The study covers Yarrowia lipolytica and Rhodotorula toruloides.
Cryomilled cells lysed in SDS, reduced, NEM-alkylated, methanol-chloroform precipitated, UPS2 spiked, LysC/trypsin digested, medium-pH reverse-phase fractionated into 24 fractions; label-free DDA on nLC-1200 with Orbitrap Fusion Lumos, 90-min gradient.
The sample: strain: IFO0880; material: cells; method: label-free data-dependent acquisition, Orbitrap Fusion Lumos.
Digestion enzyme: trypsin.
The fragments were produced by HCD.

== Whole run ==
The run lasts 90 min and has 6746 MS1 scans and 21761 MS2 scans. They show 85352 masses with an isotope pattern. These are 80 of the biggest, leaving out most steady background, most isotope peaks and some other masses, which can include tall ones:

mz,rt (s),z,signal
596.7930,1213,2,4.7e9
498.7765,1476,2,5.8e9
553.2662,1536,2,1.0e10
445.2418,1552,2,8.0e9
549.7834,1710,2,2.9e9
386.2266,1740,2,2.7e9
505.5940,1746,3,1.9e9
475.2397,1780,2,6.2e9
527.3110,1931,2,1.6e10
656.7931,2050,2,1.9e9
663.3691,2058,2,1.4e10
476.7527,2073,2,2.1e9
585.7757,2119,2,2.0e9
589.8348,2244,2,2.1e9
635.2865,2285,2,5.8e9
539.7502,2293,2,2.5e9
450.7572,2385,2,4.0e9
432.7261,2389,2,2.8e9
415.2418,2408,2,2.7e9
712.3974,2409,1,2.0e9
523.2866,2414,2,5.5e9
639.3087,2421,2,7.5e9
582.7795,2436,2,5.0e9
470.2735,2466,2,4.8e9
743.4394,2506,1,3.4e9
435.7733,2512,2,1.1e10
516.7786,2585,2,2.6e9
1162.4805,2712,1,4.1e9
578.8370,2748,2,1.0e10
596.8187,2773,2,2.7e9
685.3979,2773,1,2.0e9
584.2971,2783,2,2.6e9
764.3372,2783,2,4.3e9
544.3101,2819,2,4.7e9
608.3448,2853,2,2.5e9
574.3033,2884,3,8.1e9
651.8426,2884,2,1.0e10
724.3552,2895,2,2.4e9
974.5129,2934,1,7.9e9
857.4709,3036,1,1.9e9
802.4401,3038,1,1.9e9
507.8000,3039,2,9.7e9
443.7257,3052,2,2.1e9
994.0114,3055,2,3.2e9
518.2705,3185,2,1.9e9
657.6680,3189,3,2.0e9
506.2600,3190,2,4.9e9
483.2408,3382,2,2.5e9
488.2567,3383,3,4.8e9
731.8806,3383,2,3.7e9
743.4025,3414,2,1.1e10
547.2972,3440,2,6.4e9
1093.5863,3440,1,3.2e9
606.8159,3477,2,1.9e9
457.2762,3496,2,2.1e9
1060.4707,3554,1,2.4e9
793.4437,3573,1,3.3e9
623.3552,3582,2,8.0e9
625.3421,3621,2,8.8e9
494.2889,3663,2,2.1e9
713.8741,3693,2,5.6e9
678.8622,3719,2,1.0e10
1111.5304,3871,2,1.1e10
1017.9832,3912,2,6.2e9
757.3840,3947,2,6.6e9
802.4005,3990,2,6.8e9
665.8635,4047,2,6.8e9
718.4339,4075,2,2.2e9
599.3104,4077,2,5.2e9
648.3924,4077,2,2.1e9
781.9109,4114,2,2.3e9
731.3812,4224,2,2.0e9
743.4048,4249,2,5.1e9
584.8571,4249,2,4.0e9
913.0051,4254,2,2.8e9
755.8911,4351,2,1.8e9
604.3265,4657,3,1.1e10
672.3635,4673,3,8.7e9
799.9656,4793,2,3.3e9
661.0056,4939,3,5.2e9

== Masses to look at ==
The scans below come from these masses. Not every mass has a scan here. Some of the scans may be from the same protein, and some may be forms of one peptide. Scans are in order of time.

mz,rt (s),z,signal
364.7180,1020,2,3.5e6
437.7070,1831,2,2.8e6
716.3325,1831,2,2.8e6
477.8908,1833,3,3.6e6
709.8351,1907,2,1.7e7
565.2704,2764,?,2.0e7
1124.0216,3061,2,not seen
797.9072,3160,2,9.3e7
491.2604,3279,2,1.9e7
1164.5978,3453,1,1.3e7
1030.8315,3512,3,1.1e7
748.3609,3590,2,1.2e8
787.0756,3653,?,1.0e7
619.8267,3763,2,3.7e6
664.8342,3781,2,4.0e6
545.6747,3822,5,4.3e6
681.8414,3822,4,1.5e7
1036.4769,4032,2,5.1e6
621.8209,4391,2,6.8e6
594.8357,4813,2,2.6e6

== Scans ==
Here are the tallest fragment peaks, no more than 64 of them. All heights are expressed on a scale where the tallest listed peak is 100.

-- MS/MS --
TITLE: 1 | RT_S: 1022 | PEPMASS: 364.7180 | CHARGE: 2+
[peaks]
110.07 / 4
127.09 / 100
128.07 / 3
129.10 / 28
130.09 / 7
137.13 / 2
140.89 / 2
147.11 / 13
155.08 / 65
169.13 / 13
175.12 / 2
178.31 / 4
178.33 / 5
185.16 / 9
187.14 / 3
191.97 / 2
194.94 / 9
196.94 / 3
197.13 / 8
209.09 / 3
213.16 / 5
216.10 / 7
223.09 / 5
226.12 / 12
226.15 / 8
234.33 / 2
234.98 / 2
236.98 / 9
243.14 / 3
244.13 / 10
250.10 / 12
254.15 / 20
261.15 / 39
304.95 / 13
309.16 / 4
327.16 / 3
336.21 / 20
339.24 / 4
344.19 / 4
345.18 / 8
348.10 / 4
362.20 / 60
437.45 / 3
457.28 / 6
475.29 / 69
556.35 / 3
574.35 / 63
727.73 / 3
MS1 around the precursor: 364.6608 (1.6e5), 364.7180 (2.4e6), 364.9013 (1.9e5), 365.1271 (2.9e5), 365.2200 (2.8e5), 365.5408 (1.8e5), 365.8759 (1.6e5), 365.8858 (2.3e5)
Sequence: GPVITNK [99%]
Protein: Peptidyl-prolyl cis-trans isomerase (FGENESH: predicted gene_1.394, A0A0K3C6R4)
Fragment matches:
a2 127.09
y1-H2O 129.10
y1-NH3 130.09
y1 147.11
b2 155.08
int(PV-CO) 169.13
int(VI-CO) 185.16
int(PV) 197.13
int(VI) 213.16
int(TN) 216.10
a3 226.15
y2-H2O 243.14
y2-NH3 244.13
b3 254.15
y2 261.15
y6 2+ 336.21
y3-H2O 344.19
y3-NH3 345.18
y3 362.20
y4-H2O 457.28
y4 475.29
y5-H2O 556.35
y5 574.35

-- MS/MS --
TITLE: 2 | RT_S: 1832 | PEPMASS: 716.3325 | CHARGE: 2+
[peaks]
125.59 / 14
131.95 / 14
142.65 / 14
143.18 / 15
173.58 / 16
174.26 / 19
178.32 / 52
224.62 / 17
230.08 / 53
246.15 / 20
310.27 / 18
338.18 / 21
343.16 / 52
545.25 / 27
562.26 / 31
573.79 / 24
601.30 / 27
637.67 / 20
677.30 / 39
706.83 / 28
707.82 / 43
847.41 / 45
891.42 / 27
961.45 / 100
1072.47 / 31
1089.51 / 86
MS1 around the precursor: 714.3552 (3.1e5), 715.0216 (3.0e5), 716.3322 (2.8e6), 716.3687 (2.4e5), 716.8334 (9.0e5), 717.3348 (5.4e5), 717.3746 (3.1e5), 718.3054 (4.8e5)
Sequence: NDIQNGLDSHYR [99%]
Protein: Cell wall surface anchor family protein (AAT19DRAFT_15075, A0A2T0A9R3)
Fragment matches:
b2 230.08
y2 338.18
b3 343.16
y9 2+ 545.25
y4 562.26
y5 677.30
precursor-NH3 2+ 707.82
y7 847.41
y8 961.45
y9-NH3 1072.47
y9 1089.51

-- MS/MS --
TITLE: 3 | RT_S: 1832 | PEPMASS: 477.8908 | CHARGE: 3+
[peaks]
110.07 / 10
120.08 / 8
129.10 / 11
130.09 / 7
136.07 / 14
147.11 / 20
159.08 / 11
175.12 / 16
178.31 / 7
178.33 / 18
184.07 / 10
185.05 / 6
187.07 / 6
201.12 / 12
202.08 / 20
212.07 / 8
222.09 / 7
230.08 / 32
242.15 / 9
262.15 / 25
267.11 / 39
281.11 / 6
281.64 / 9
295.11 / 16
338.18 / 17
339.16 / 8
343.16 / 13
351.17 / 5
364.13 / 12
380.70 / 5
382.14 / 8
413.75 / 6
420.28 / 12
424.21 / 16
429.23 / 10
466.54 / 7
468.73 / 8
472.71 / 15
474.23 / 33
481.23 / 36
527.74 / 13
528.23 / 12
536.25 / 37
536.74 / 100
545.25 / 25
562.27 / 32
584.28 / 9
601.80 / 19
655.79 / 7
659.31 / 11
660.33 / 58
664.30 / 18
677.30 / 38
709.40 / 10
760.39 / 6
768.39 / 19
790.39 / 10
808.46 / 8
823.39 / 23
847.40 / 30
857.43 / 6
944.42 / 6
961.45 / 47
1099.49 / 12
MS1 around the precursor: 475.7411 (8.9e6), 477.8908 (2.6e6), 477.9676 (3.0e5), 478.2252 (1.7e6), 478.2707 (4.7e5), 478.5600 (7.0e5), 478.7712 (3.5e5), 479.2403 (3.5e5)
The same neutral mass as scan 2, in a different charge state and at about the same time. Shared peaks include scan 2's b2, b3, y2, y4, y5, y7, y8 and y9 2+.
Sequence: NDIQNGLDSHYR [99%]
Protein: Cell wall surface anchor family protein (AAT19DRAFT_15075, A0A2T0A9R3)
Fragment matches:
Imm-H 110.07
Imm-Y 136.07
y1 175.12
a2 202.08
b2-H2O 212.07
b2 230.08
int(IQ) 242.15
y4 2+ 281.64
y2 338.18
y5 2+ 339.16
b3 343.16
y7 2+ 424.21
y8-NH3 2+ 472.71
y8 2+ 481.23
y9-H2O 2+ 536.25
y9-NH3 2+ 536.74
y9 2+ 545.25
y4 562.27
y10 2+ 601.80
y11 2+ 659.31
y5 677.30
y6 790.39
y7 847.40
y8-NH3 944.42
y8 961.45

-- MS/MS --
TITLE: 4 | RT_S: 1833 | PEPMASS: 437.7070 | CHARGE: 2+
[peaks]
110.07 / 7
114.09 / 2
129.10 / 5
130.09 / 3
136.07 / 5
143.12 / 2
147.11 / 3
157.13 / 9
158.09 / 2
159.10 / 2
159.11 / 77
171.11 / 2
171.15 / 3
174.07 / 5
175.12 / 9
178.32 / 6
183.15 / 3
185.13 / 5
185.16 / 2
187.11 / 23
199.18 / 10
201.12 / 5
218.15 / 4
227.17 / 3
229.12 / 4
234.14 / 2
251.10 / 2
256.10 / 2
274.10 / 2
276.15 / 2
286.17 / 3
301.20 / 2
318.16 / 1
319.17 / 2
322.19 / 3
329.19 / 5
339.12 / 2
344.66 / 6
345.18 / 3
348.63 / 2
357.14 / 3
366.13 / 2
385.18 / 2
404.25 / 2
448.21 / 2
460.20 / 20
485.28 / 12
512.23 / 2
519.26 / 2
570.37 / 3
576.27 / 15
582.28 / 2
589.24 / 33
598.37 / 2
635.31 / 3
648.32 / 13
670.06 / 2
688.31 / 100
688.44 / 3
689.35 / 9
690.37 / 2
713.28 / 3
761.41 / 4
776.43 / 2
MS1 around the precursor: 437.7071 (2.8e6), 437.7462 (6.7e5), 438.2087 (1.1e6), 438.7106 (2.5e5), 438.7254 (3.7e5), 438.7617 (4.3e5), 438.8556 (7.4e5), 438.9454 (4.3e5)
Sequence: no reliable match

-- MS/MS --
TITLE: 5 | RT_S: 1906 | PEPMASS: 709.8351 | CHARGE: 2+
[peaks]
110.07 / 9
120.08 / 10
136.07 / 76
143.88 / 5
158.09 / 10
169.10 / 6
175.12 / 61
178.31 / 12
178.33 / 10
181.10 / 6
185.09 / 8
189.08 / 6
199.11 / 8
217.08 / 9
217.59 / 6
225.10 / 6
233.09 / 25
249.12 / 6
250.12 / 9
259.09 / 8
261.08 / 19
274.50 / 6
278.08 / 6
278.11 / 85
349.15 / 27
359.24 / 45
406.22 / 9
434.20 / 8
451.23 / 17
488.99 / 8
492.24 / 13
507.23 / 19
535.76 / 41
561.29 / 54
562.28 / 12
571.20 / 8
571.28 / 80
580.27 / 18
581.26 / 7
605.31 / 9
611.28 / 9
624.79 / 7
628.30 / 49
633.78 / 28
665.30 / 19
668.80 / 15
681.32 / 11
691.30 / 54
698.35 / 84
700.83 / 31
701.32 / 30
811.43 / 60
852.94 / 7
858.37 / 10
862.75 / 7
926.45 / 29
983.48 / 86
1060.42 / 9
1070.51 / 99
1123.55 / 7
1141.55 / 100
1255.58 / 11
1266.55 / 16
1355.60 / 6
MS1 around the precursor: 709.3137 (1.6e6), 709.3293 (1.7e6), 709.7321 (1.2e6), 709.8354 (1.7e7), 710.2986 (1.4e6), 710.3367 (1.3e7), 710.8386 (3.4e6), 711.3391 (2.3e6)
Sequence: YNASGDLHSDIAR [50%] / YNASGDLHSDLAR [50%]
Mass alone cannot separate the I and L versions.
Protein: RHTO0S14e04082g1_1 (RHTO0S_14e04082g, A0A061BBZ7)
Fragment matches for the first candidate:
Imm-H 110.07
Imm-Y 136.07
y1-NH3 158.09
y1 175.12
int(HS) 225.10
a2 250.12
b2-NH3 261.08
b2 278.11
b3 349.15
y3 359.24
y7 2+ 406.22
y9 2+ 492.24
y10 2+ 535.76
y5 561.29
y11 2+ 571.28
y12 2+ 628.30
y6-NH3 681.32
y6 698.35
precursor-H2O 2+ 700.83
precursor-NH3 2+ 701.32
y7 811.43
b8 858.37
y8 926.45
y9 983.48
b10 1060.42
y10 1070.51
y11 1141.55
y12 1255.58

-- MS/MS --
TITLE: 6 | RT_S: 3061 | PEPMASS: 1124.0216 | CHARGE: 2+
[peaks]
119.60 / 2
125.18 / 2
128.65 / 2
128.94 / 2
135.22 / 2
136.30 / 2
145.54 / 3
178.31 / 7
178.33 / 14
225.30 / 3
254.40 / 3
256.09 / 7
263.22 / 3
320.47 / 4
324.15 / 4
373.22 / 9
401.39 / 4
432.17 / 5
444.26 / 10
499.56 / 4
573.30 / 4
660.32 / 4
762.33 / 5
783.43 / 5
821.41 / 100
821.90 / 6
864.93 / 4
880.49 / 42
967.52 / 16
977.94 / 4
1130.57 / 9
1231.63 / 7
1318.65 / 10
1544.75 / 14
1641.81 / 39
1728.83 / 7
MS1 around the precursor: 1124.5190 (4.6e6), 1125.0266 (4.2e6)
Sequence: DSAASSSPPESTYSPPLEAPTR [99%]
Protein: BY PROTMAP: gi|342321485|gb|EGU13418.1| Proteophosphoglycan 5 [Rhodotorula glutinis ATCC 204091] (FGENESH: predicted gene_8.406, A0A0K3CJI5)
Fragment matches:
b3-H2O 256.09
int(PPE) 324.15
y3 373.22
b5 432.17
y4 444.26
y5 573.30
y7 783.43
y15 2+ 821.41
y16 2+ 864.93
y8 880.49
y9 967.52
y10 1130.57
y11 1231.63
y12 1318.65
y14 1544.75
y15 1641.81
y16 1728.83

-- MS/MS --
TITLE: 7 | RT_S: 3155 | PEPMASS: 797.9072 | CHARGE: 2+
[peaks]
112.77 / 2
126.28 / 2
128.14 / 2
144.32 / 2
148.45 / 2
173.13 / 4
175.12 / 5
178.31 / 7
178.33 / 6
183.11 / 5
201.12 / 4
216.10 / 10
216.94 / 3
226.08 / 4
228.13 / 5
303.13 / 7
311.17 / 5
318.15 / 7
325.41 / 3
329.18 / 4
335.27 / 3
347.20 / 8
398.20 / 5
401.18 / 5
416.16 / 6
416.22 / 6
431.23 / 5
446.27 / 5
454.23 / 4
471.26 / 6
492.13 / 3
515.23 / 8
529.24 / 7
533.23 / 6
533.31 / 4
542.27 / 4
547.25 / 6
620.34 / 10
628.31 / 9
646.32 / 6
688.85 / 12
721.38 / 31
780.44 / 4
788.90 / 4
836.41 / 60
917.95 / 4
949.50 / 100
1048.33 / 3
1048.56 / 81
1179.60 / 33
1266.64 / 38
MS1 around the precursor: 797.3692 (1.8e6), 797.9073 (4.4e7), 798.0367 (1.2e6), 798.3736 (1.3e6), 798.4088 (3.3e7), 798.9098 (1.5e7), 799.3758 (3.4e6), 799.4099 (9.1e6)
Sequence: ISQSMVLDTSSVTAR [99%]
Protein: BY PROTMAP: gi|472587551|gb|EMS25047.1| DEAD/DEAH box type DNA/RNA helicase [Rhodosporidium toruloides NP11] gi|647398599|emb|CDR42643.1| RHTO0S07e02498g1_1 [Rhodosporidium toruloides] (FGENESH: predicted gene_7.49, A0A0K3CFT8)
Fragment matches:
a2 173.13
y1 175.12
b2-H2O 183.11
b2 201.12
int(SQ) 216.10
int(SQS) 303.13
b3-H2O 311.17
int(SMV) 318.15
b3 329.18
y3 347.20
b4-H2O 398.20
b4 416.22
int(SMVL) 431.23
y4 446.27
b5-H2O 529.24
b5 547.25
y6 620.34
b6-H2O 628.31
b6 646.32
y13-H2O 2+ 688.85
y7 721.38
precursor-H2O 2+ 788.90
y8 836.41
y9 949.50
y10 1048.56
y11 1179.60
y12 1266.64

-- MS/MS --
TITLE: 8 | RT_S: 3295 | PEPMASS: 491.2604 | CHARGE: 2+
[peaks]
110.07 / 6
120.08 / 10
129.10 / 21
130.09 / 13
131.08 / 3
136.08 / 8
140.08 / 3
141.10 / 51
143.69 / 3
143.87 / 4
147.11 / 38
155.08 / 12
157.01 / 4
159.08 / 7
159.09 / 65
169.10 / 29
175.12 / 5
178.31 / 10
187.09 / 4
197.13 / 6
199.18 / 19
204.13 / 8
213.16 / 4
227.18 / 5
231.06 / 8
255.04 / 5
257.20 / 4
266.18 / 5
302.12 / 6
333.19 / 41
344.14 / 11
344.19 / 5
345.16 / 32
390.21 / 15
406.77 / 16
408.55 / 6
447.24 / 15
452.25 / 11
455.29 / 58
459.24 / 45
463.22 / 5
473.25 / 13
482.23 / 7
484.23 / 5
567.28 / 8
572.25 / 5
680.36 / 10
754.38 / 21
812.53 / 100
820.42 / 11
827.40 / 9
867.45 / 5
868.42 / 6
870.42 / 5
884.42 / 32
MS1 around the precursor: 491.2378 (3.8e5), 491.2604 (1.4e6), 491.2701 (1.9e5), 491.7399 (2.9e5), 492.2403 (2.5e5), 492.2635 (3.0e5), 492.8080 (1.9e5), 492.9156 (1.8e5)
Sequence: unidentified

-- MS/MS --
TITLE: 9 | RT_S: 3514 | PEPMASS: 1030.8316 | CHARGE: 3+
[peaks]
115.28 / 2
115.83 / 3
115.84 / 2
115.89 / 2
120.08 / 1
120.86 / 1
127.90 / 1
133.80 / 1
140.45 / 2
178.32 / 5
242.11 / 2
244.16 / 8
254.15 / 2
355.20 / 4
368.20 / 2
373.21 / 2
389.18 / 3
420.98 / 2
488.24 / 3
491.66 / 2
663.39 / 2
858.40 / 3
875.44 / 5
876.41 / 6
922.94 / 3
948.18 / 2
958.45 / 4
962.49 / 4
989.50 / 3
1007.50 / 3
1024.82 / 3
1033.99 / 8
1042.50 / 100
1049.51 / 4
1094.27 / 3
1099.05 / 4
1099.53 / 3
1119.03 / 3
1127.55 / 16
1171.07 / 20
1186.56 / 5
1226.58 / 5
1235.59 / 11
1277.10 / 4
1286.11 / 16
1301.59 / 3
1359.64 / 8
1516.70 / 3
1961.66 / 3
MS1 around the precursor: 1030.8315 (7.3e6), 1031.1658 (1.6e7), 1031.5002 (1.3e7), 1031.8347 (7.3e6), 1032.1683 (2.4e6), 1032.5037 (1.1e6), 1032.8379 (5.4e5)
Sequence: LSATFTESGIPAAQSLTNDHSSPSTSTSAPK [99%]
Protein: Cell wall surface anchor family protein (AAT19DRAFT_15075, A0A2T0A9R3)
Fragment matches:
Imm-F 120.08
y2 244.16
b3-H2O 254.15
b4-H2O 355.20
b4 373.21
y9 875.44
b9-H2O 876.41
y18 2+ 922.94
y19 2+ 958.45
y10 962.49
b10-H2O 989.50
b10 1007.50
precursor-H2O 3+ 1024.82
y21-NH3 2+ 1033.99
y21 2+ 1042.50
y11 1049.51
y22 2+ 1099.05
b22-H2O 2+ 1099.53
y23-NH3 2+ 1119.03
y23 2+ 1127.55
y24 2+ 1171.07
y12 1186.56
y25-H2O 2+ 1226.58
y25 2+ 1235.59
y26-H2O 2+ 1277.10
y26 2+ 1286.11
y13 1301.59
y27 2+ 1359.64
y15 1516.70

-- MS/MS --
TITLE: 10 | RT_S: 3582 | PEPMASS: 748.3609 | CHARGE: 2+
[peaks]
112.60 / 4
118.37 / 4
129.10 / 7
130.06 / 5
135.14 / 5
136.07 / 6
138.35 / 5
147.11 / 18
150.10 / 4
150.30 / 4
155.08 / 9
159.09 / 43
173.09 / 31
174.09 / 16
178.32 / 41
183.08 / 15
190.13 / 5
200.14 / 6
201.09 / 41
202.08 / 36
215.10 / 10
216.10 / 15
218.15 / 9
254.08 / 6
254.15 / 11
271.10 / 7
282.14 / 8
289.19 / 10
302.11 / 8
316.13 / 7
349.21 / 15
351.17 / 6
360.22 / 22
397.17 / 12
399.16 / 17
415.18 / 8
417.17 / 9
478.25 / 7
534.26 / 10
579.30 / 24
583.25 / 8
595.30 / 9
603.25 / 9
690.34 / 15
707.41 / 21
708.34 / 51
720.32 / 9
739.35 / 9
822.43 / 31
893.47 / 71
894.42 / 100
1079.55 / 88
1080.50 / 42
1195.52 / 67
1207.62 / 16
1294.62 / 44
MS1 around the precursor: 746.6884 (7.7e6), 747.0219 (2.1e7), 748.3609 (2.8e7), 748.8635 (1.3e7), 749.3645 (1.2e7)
Sequence: NSSQWADTFVAAAK [99%]
Protein: Uncharacterized protein (AAT19DRAFT_15463, A0A2T0A7K0)
Fragment matches:
y1-H2O 129.10
y1 147.11
Imm-W 159.09
a2 174.09
y2-H2O 200.14
b2 202.08
int(SQ) 216.10
y2 218.15
b3-H2O 271.10
y3 289.19
y4 360.22
b4-H2O 399.16
b4 417.17
y11-H2O 2+ 595.30
b5 603.25
y7 707.41
precursor-H2O 2+ 739.35
y8 822.43
y9 893.47
y10 1079.55
y11 1207.62

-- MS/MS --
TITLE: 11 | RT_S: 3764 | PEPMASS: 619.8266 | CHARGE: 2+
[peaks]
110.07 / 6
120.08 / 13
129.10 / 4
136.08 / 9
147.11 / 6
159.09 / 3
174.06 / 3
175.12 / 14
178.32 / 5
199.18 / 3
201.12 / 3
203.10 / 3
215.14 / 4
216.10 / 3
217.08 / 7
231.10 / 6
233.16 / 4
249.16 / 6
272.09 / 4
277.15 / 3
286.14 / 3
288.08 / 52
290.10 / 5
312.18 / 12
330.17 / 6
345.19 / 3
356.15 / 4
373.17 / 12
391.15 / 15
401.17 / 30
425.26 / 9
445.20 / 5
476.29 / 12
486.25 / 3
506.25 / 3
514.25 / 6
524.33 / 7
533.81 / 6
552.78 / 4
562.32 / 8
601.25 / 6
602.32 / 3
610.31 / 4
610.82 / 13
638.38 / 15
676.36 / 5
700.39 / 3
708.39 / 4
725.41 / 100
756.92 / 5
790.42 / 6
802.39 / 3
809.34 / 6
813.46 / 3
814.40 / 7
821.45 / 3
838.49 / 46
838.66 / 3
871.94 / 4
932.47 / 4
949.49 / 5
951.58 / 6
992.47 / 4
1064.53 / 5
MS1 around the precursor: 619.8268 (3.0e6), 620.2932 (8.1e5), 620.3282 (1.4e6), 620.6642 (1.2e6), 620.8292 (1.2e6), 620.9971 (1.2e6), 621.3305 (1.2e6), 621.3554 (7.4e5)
Sequence: N(deam)GDLISNVLHR [99%]
Protein: RHTO0S14e04082g1_1 (RHTO0S_14e04082g, A0A061BBZ7)
Fragment matches:
Imm-H 110.07
y1 175.12
int(IS) 201.12
int(GDL) 286.14
b3 288.08
y2 312.18
a4 373.17
b4 401.17
y3 425.26
y8 2+ 476.29
b5 514.25
y4 524.33
y9 2+ 533.81
y10 2+ 562.32
precursor-H2O 2+ 610.82
y5 638.38
y6-NH3 708.39
y6 725.41
b8 814.40
y7 838.49
y8 951.58

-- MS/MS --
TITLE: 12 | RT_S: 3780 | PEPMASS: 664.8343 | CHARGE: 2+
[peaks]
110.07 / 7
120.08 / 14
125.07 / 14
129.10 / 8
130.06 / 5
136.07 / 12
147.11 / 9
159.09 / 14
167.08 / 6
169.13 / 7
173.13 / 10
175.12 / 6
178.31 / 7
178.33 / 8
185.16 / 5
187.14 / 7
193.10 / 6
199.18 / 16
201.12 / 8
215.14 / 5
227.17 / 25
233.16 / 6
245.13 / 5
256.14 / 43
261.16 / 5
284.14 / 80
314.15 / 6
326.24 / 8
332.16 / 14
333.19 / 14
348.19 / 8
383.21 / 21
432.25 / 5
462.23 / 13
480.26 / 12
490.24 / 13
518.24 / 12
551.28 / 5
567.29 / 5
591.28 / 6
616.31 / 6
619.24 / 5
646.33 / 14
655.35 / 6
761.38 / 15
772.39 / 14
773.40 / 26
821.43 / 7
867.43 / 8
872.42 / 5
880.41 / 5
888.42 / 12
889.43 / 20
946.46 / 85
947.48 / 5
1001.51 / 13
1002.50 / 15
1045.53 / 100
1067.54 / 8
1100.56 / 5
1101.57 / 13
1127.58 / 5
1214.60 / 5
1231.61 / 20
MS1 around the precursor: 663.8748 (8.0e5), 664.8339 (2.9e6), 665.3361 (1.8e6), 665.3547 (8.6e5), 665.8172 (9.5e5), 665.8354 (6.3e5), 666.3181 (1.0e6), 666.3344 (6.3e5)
Sequence: PWVGQGLEWEK [99%]
Protein: Cell wall surface anchor family protein (AAT19DRAFT_15075, A0A2T0A9R3)
Fragment matches:
y1-H2O 129.10
y1 147.11
Imm-W 159.09
a2 256.14
b2 284.14
b3 383.21
y3 462.23
y4 591.28
y10 2+ 616.31
y6 761.38
b8 867.43
y7-NH3 872.42
y7 889.43
y8 946.46
y9 1045.53
y10 1231.61

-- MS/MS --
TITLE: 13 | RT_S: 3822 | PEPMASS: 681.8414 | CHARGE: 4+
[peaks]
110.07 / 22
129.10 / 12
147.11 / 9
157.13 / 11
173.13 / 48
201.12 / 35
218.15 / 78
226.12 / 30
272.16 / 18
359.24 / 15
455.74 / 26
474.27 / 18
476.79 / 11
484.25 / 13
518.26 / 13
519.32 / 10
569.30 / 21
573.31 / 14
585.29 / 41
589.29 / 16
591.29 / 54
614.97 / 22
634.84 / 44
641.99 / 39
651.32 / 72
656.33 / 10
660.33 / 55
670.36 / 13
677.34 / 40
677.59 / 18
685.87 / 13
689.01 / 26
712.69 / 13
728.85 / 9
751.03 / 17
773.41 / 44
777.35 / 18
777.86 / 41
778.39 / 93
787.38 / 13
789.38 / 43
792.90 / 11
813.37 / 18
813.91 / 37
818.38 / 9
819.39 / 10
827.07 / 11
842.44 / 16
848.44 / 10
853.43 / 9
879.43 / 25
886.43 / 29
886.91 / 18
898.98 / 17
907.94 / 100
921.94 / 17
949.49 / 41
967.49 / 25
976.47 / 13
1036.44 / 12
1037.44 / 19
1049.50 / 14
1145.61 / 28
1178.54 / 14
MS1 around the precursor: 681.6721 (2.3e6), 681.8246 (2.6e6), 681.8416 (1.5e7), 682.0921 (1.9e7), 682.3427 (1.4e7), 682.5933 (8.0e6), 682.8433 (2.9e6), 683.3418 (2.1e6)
Sequence: RRPSVSVGLGSGDATDAMGHLADDLAR [99%]
Protein: Uncharacterized protein (AAT19DRAFT_15463, A0A2T0A7K0)
Fragment matches:
Imm-H 110.07
y3 359.24
y8 2+ 455.74
y4 474.27
b9 2+ 476.79
y9 2+ 484.25
y11 2+ 585.29
y5 589.29
b13 2+ 634.84
b20 3+ 651.32
y6 660.33
b14 2+ 670.36
precursor-H2O 4+ 677.34
precursor-NH3 4+ 677.59
b21 3+ 689.01
b22 3+ 712.69
y14 2+ 728.85
b23 3+ 751.03
y7 773.41
y15-H2O 2+ 777.35
b16 2+ 778.39
b24 3+ 789.38
b17 2+ 813.91
b25 3+ 827.07
b18 2+ 879.43
b19 2+ 907.94
y9-H2O 949.49
y9 967.49
b20 2+ 976.47

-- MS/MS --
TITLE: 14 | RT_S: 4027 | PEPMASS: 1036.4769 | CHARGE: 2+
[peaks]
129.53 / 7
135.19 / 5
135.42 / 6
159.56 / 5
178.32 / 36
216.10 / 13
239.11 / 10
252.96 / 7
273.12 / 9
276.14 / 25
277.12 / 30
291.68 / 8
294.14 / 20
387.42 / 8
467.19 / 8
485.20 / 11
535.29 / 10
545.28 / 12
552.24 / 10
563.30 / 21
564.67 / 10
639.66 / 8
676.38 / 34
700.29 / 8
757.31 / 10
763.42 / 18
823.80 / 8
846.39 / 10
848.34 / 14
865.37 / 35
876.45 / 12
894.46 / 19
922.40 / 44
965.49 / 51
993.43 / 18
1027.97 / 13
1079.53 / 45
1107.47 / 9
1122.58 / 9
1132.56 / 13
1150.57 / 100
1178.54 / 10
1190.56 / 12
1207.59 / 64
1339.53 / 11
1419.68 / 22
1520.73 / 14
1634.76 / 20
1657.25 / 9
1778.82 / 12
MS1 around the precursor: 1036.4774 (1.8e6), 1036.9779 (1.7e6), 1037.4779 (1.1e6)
Sequence: HTGPGLLSMANAGPDTNGSQF [99%]
Protein: Peptidyl-prolyl cis-trans isomerase (FGENESH: predicted gene_1.394, A0A0K3C6R4)
Fragment matches:
int(TN) 216.10
b2 239.11
y2-H2O 276.14
y2-NH3 277.12
y2 294.14
int(PDTNG) 485.20
b6-H2O 545.28
y5 552.24
b6 563.30
b7 676.38
b8 763.42
b18 2+ 846.39
y8-NH3 848.34
y8 865.37
b9-H2O 876.45
b9 894.46
y9 922.40
b10 965.49
y10 993.43
precursor-NH3 2+ 1027.97
b11 1079.53
y11 1107.47
a12 1122.58
b12-H2O 1132.56
b12 1150.57
b13-NH3 1190.56
b13 1207.59
b15 1419.68
b16 1520.73
b17 1634.76
b19 1778.82

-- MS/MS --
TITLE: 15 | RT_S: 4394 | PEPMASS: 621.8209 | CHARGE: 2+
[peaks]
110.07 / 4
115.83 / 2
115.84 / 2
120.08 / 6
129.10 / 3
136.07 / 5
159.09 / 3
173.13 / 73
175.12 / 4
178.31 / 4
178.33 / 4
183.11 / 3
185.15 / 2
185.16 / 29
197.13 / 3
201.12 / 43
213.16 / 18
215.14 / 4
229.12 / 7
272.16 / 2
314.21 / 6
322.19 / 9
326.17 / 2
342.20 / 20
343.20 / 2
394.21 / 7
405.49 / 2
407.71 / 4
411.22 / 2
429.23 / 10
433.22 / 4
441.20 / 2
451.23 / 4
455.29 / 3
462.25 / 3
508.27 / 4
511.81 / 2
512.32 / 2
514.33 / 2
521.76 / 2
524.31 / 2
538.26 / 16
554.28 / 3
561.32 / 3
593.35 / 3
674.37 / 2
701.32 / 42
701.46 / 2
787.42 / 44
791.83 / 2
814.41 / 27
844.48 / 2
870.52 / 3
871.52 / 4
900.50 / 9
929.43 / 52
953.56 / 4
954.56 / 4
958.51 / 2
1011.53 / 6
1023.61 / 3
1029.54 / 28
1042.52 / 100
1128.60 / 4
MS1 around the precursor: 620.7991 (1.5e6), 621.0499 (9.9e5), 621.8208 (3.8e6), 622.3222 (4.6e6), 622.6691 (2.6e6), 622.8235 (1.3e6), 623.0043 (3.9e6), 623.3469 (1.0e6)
Sequence: TVLDIYSEFR [99%]
Protein: RHTO0S14e04082g1_1 (RHTO0S_14e04082g, A0A061BBZ7)
Fragment matches:
Imm-F 120.08
Imm-Y 136.07
a2 173.13
y1 175.12
b2-H2O 183.11
int(VL-CO) 185.16
b2 201.12
int(VL) 213.16
int(LD) 229.12
b3 314.21
y2 322.19
int(LDI) 342.20
y6 2+ 407.71
b4-H2O 411.22
b4 429.23
y3-H2O 433.22
y3 451.23
y8 2+ 521.76
b5-H2O 524.31
y4 538.26
y5 701.32
y6 814.41
y7 929.43
y8 1042.52

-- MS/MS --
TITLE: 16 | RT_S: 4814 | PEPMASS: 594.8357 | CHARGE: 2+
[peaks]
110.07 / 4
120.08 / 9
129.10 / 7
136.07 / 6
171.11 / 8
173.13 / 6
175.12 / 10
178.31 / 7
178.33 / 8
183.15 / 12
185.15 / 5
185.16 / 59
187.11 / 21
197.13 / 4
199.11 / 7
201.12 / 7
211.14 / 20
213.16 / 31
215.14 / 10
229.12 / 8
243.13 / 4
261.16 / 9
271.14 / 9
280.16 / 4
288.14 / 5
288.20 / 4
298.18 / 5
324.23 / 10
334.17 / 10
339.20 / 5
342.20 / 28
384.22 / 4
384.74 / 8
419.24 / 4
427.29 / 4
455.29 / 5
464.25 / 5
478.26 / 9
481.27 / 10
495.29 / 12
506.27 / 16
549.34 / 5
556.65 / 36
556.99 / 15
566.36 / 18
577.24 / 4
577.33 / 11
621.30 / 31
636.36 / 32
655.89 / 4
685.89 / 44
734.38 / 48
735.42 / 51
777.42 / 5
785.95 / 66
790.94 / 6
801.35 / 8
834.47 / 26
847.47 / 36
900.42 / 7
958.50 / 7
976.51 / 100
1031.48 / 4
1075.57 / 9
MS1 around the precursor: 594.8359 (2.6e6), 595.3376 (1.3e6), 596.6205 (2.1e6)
Sequence: LVEILDSMIR [99%]
Protein: BY PROTMAP: gi|342321485|gb|EGU13418.1| Proteophosphoglycan 5 [Rhodotorula glutinis ATCC 204091] (FGENESH: predicted gene_8.406, A0A0K3CJI5)
Fragment matches:
y1 175.12
a2 185.16
b2 213.16
y2 288.20
b3 342.20
y3 419.24
a4 427.29
b4 455.29
y4 506.27
y5 621.30
y6 734.38
y7 847.47
y8-H2O 958.50
y8 976.51
y9 1075.57

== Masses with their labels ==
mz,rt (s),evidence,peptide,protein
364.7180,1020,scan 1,GPVITNK,Peptidyl-prolyl cis-trans isomerase (A0A0K3C6R4)
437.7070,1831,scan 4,no label,-
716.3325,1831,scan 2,NDIQNGLDSHYR,Cell wall surface anchor family protein (A0A2T0A9R3)
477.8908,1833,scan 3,NDIQNGLDSHYR,Cell wall surface anchor family protein (A0A2T0A9R3)
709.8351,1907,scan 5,YNASGDLHSDIAR (I or L uncertain),RHTO0S14e04082g1_1 (A0A061BBZ7)
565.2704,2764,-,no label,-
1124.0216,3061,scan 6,DSAASSSPPESTYSPPLEAPTR,BY PROTMAP: gi|342321485|gb|EGU13418.1| Proteophosphoglycan 5 [Rhodotorula glutinis ATCC 204091] (A0A0K3CJI5)
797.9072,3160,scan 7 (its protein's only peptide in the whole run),ISQSMVLDTSSVTAR,BY PROTMAP: gi|472587551|gb|EMS25047.1| DEAD/DEAH box type DNA/RNA helicase [Rhodosporidium toruloides NP11] gi|647398599|emb|CDR42643.1| RHTO0S07e02498g1_1 [Rhodosporidium toruloides] (A0A0K3CFT8) (rests on one peptide)
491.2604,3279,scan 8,no label,-
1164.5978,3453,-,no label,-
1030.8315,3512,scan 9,LSATFTESGIPAAQSLTNDHSSPSTSTSAPK,Cell wall surface anchor family protein (A0A2T0A9R3)
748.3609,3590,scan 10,NSSQWADTFVAAAK,Uncharacterized protein (A0A2T0A7K0)
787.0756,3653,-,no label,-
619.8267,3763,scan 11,N(deam)GDLISNVLHR,RHTO0S14e04082g1_1 (A0A061BBZ7)
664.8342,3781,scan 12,PWVGQGLEWEK,Cell wall surface anchor family protein (A0A2T0A9R3)
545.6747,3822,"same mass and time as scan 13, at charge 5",RRPSVSVGLGSGDATDAMGHLADDLAR,Uncharacterized protein (A0A2T0A7K0)
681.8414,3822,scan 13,RRPSVSVGLGSGDATDAMGHLADDLAR,Uncharacterized protein (A0A2T0A7K0)
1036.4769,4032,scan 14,HTGPGLLSMANAGPDTNGSQF,Peptidyl-prolyl cis-trans isomerase (A0A0K3C6R4)
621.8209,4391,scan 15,TVLDIYSEFR,RHTO0S14e04082g1_1 (A0A061BBZ7)
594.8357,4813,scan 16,LVEILDSMIR,BY PROTMAP: gi|342321485|gb|EGU13418.1| Proteophosphoglycan 5 [Rhodotorula glutinis ATCC 204091] (A0A0K3CJI5)

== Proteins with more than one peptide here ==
- Scans 1 and 14: 2 peptides of Peptidyl-prolyl cis-trans isomerase (FGENESH: predicted gene_1.394, A0A0K3C6R4). These scans cover residues 32-38 and 125-145 of its 217 residues.
- Scans 2, 3, 9 and 12: 3 peptides of Cell wall surface anchor family protein (AAT19DRAFT_15075, A0A2T0A9R3). These scans cover residues 287-317, 560-570 and 700-711 of its 1331 residues.
- Scans 5, 11 and 15: 3 peptides of RHTO0S14e04082g1_1 (RHTO0S_14e04082g, A0A061BBZ7). These scans cover residues 76-85, 116-126 and 385-397 of its 545 residues.
- Scans 6 and 16: 2 peptides of BY PROTMAP: gi|342321485|gb|EGU13418.1| Proteophosphoglycan 5 [Rhodotorula glutinis ATCC 204091] (FGENESH: predicted gene_8.406, A0A0K3CJI5). These scans cover residues 435-444 and 2168-2189 of its 2720 residues.
- Scans 10 and 13: 2 peptides of Uncharacterized protein (AAT19DRAFT_15463, A0A2T0A7K0). These scans cover residues 105-131 and 696-709 of its 721 residues.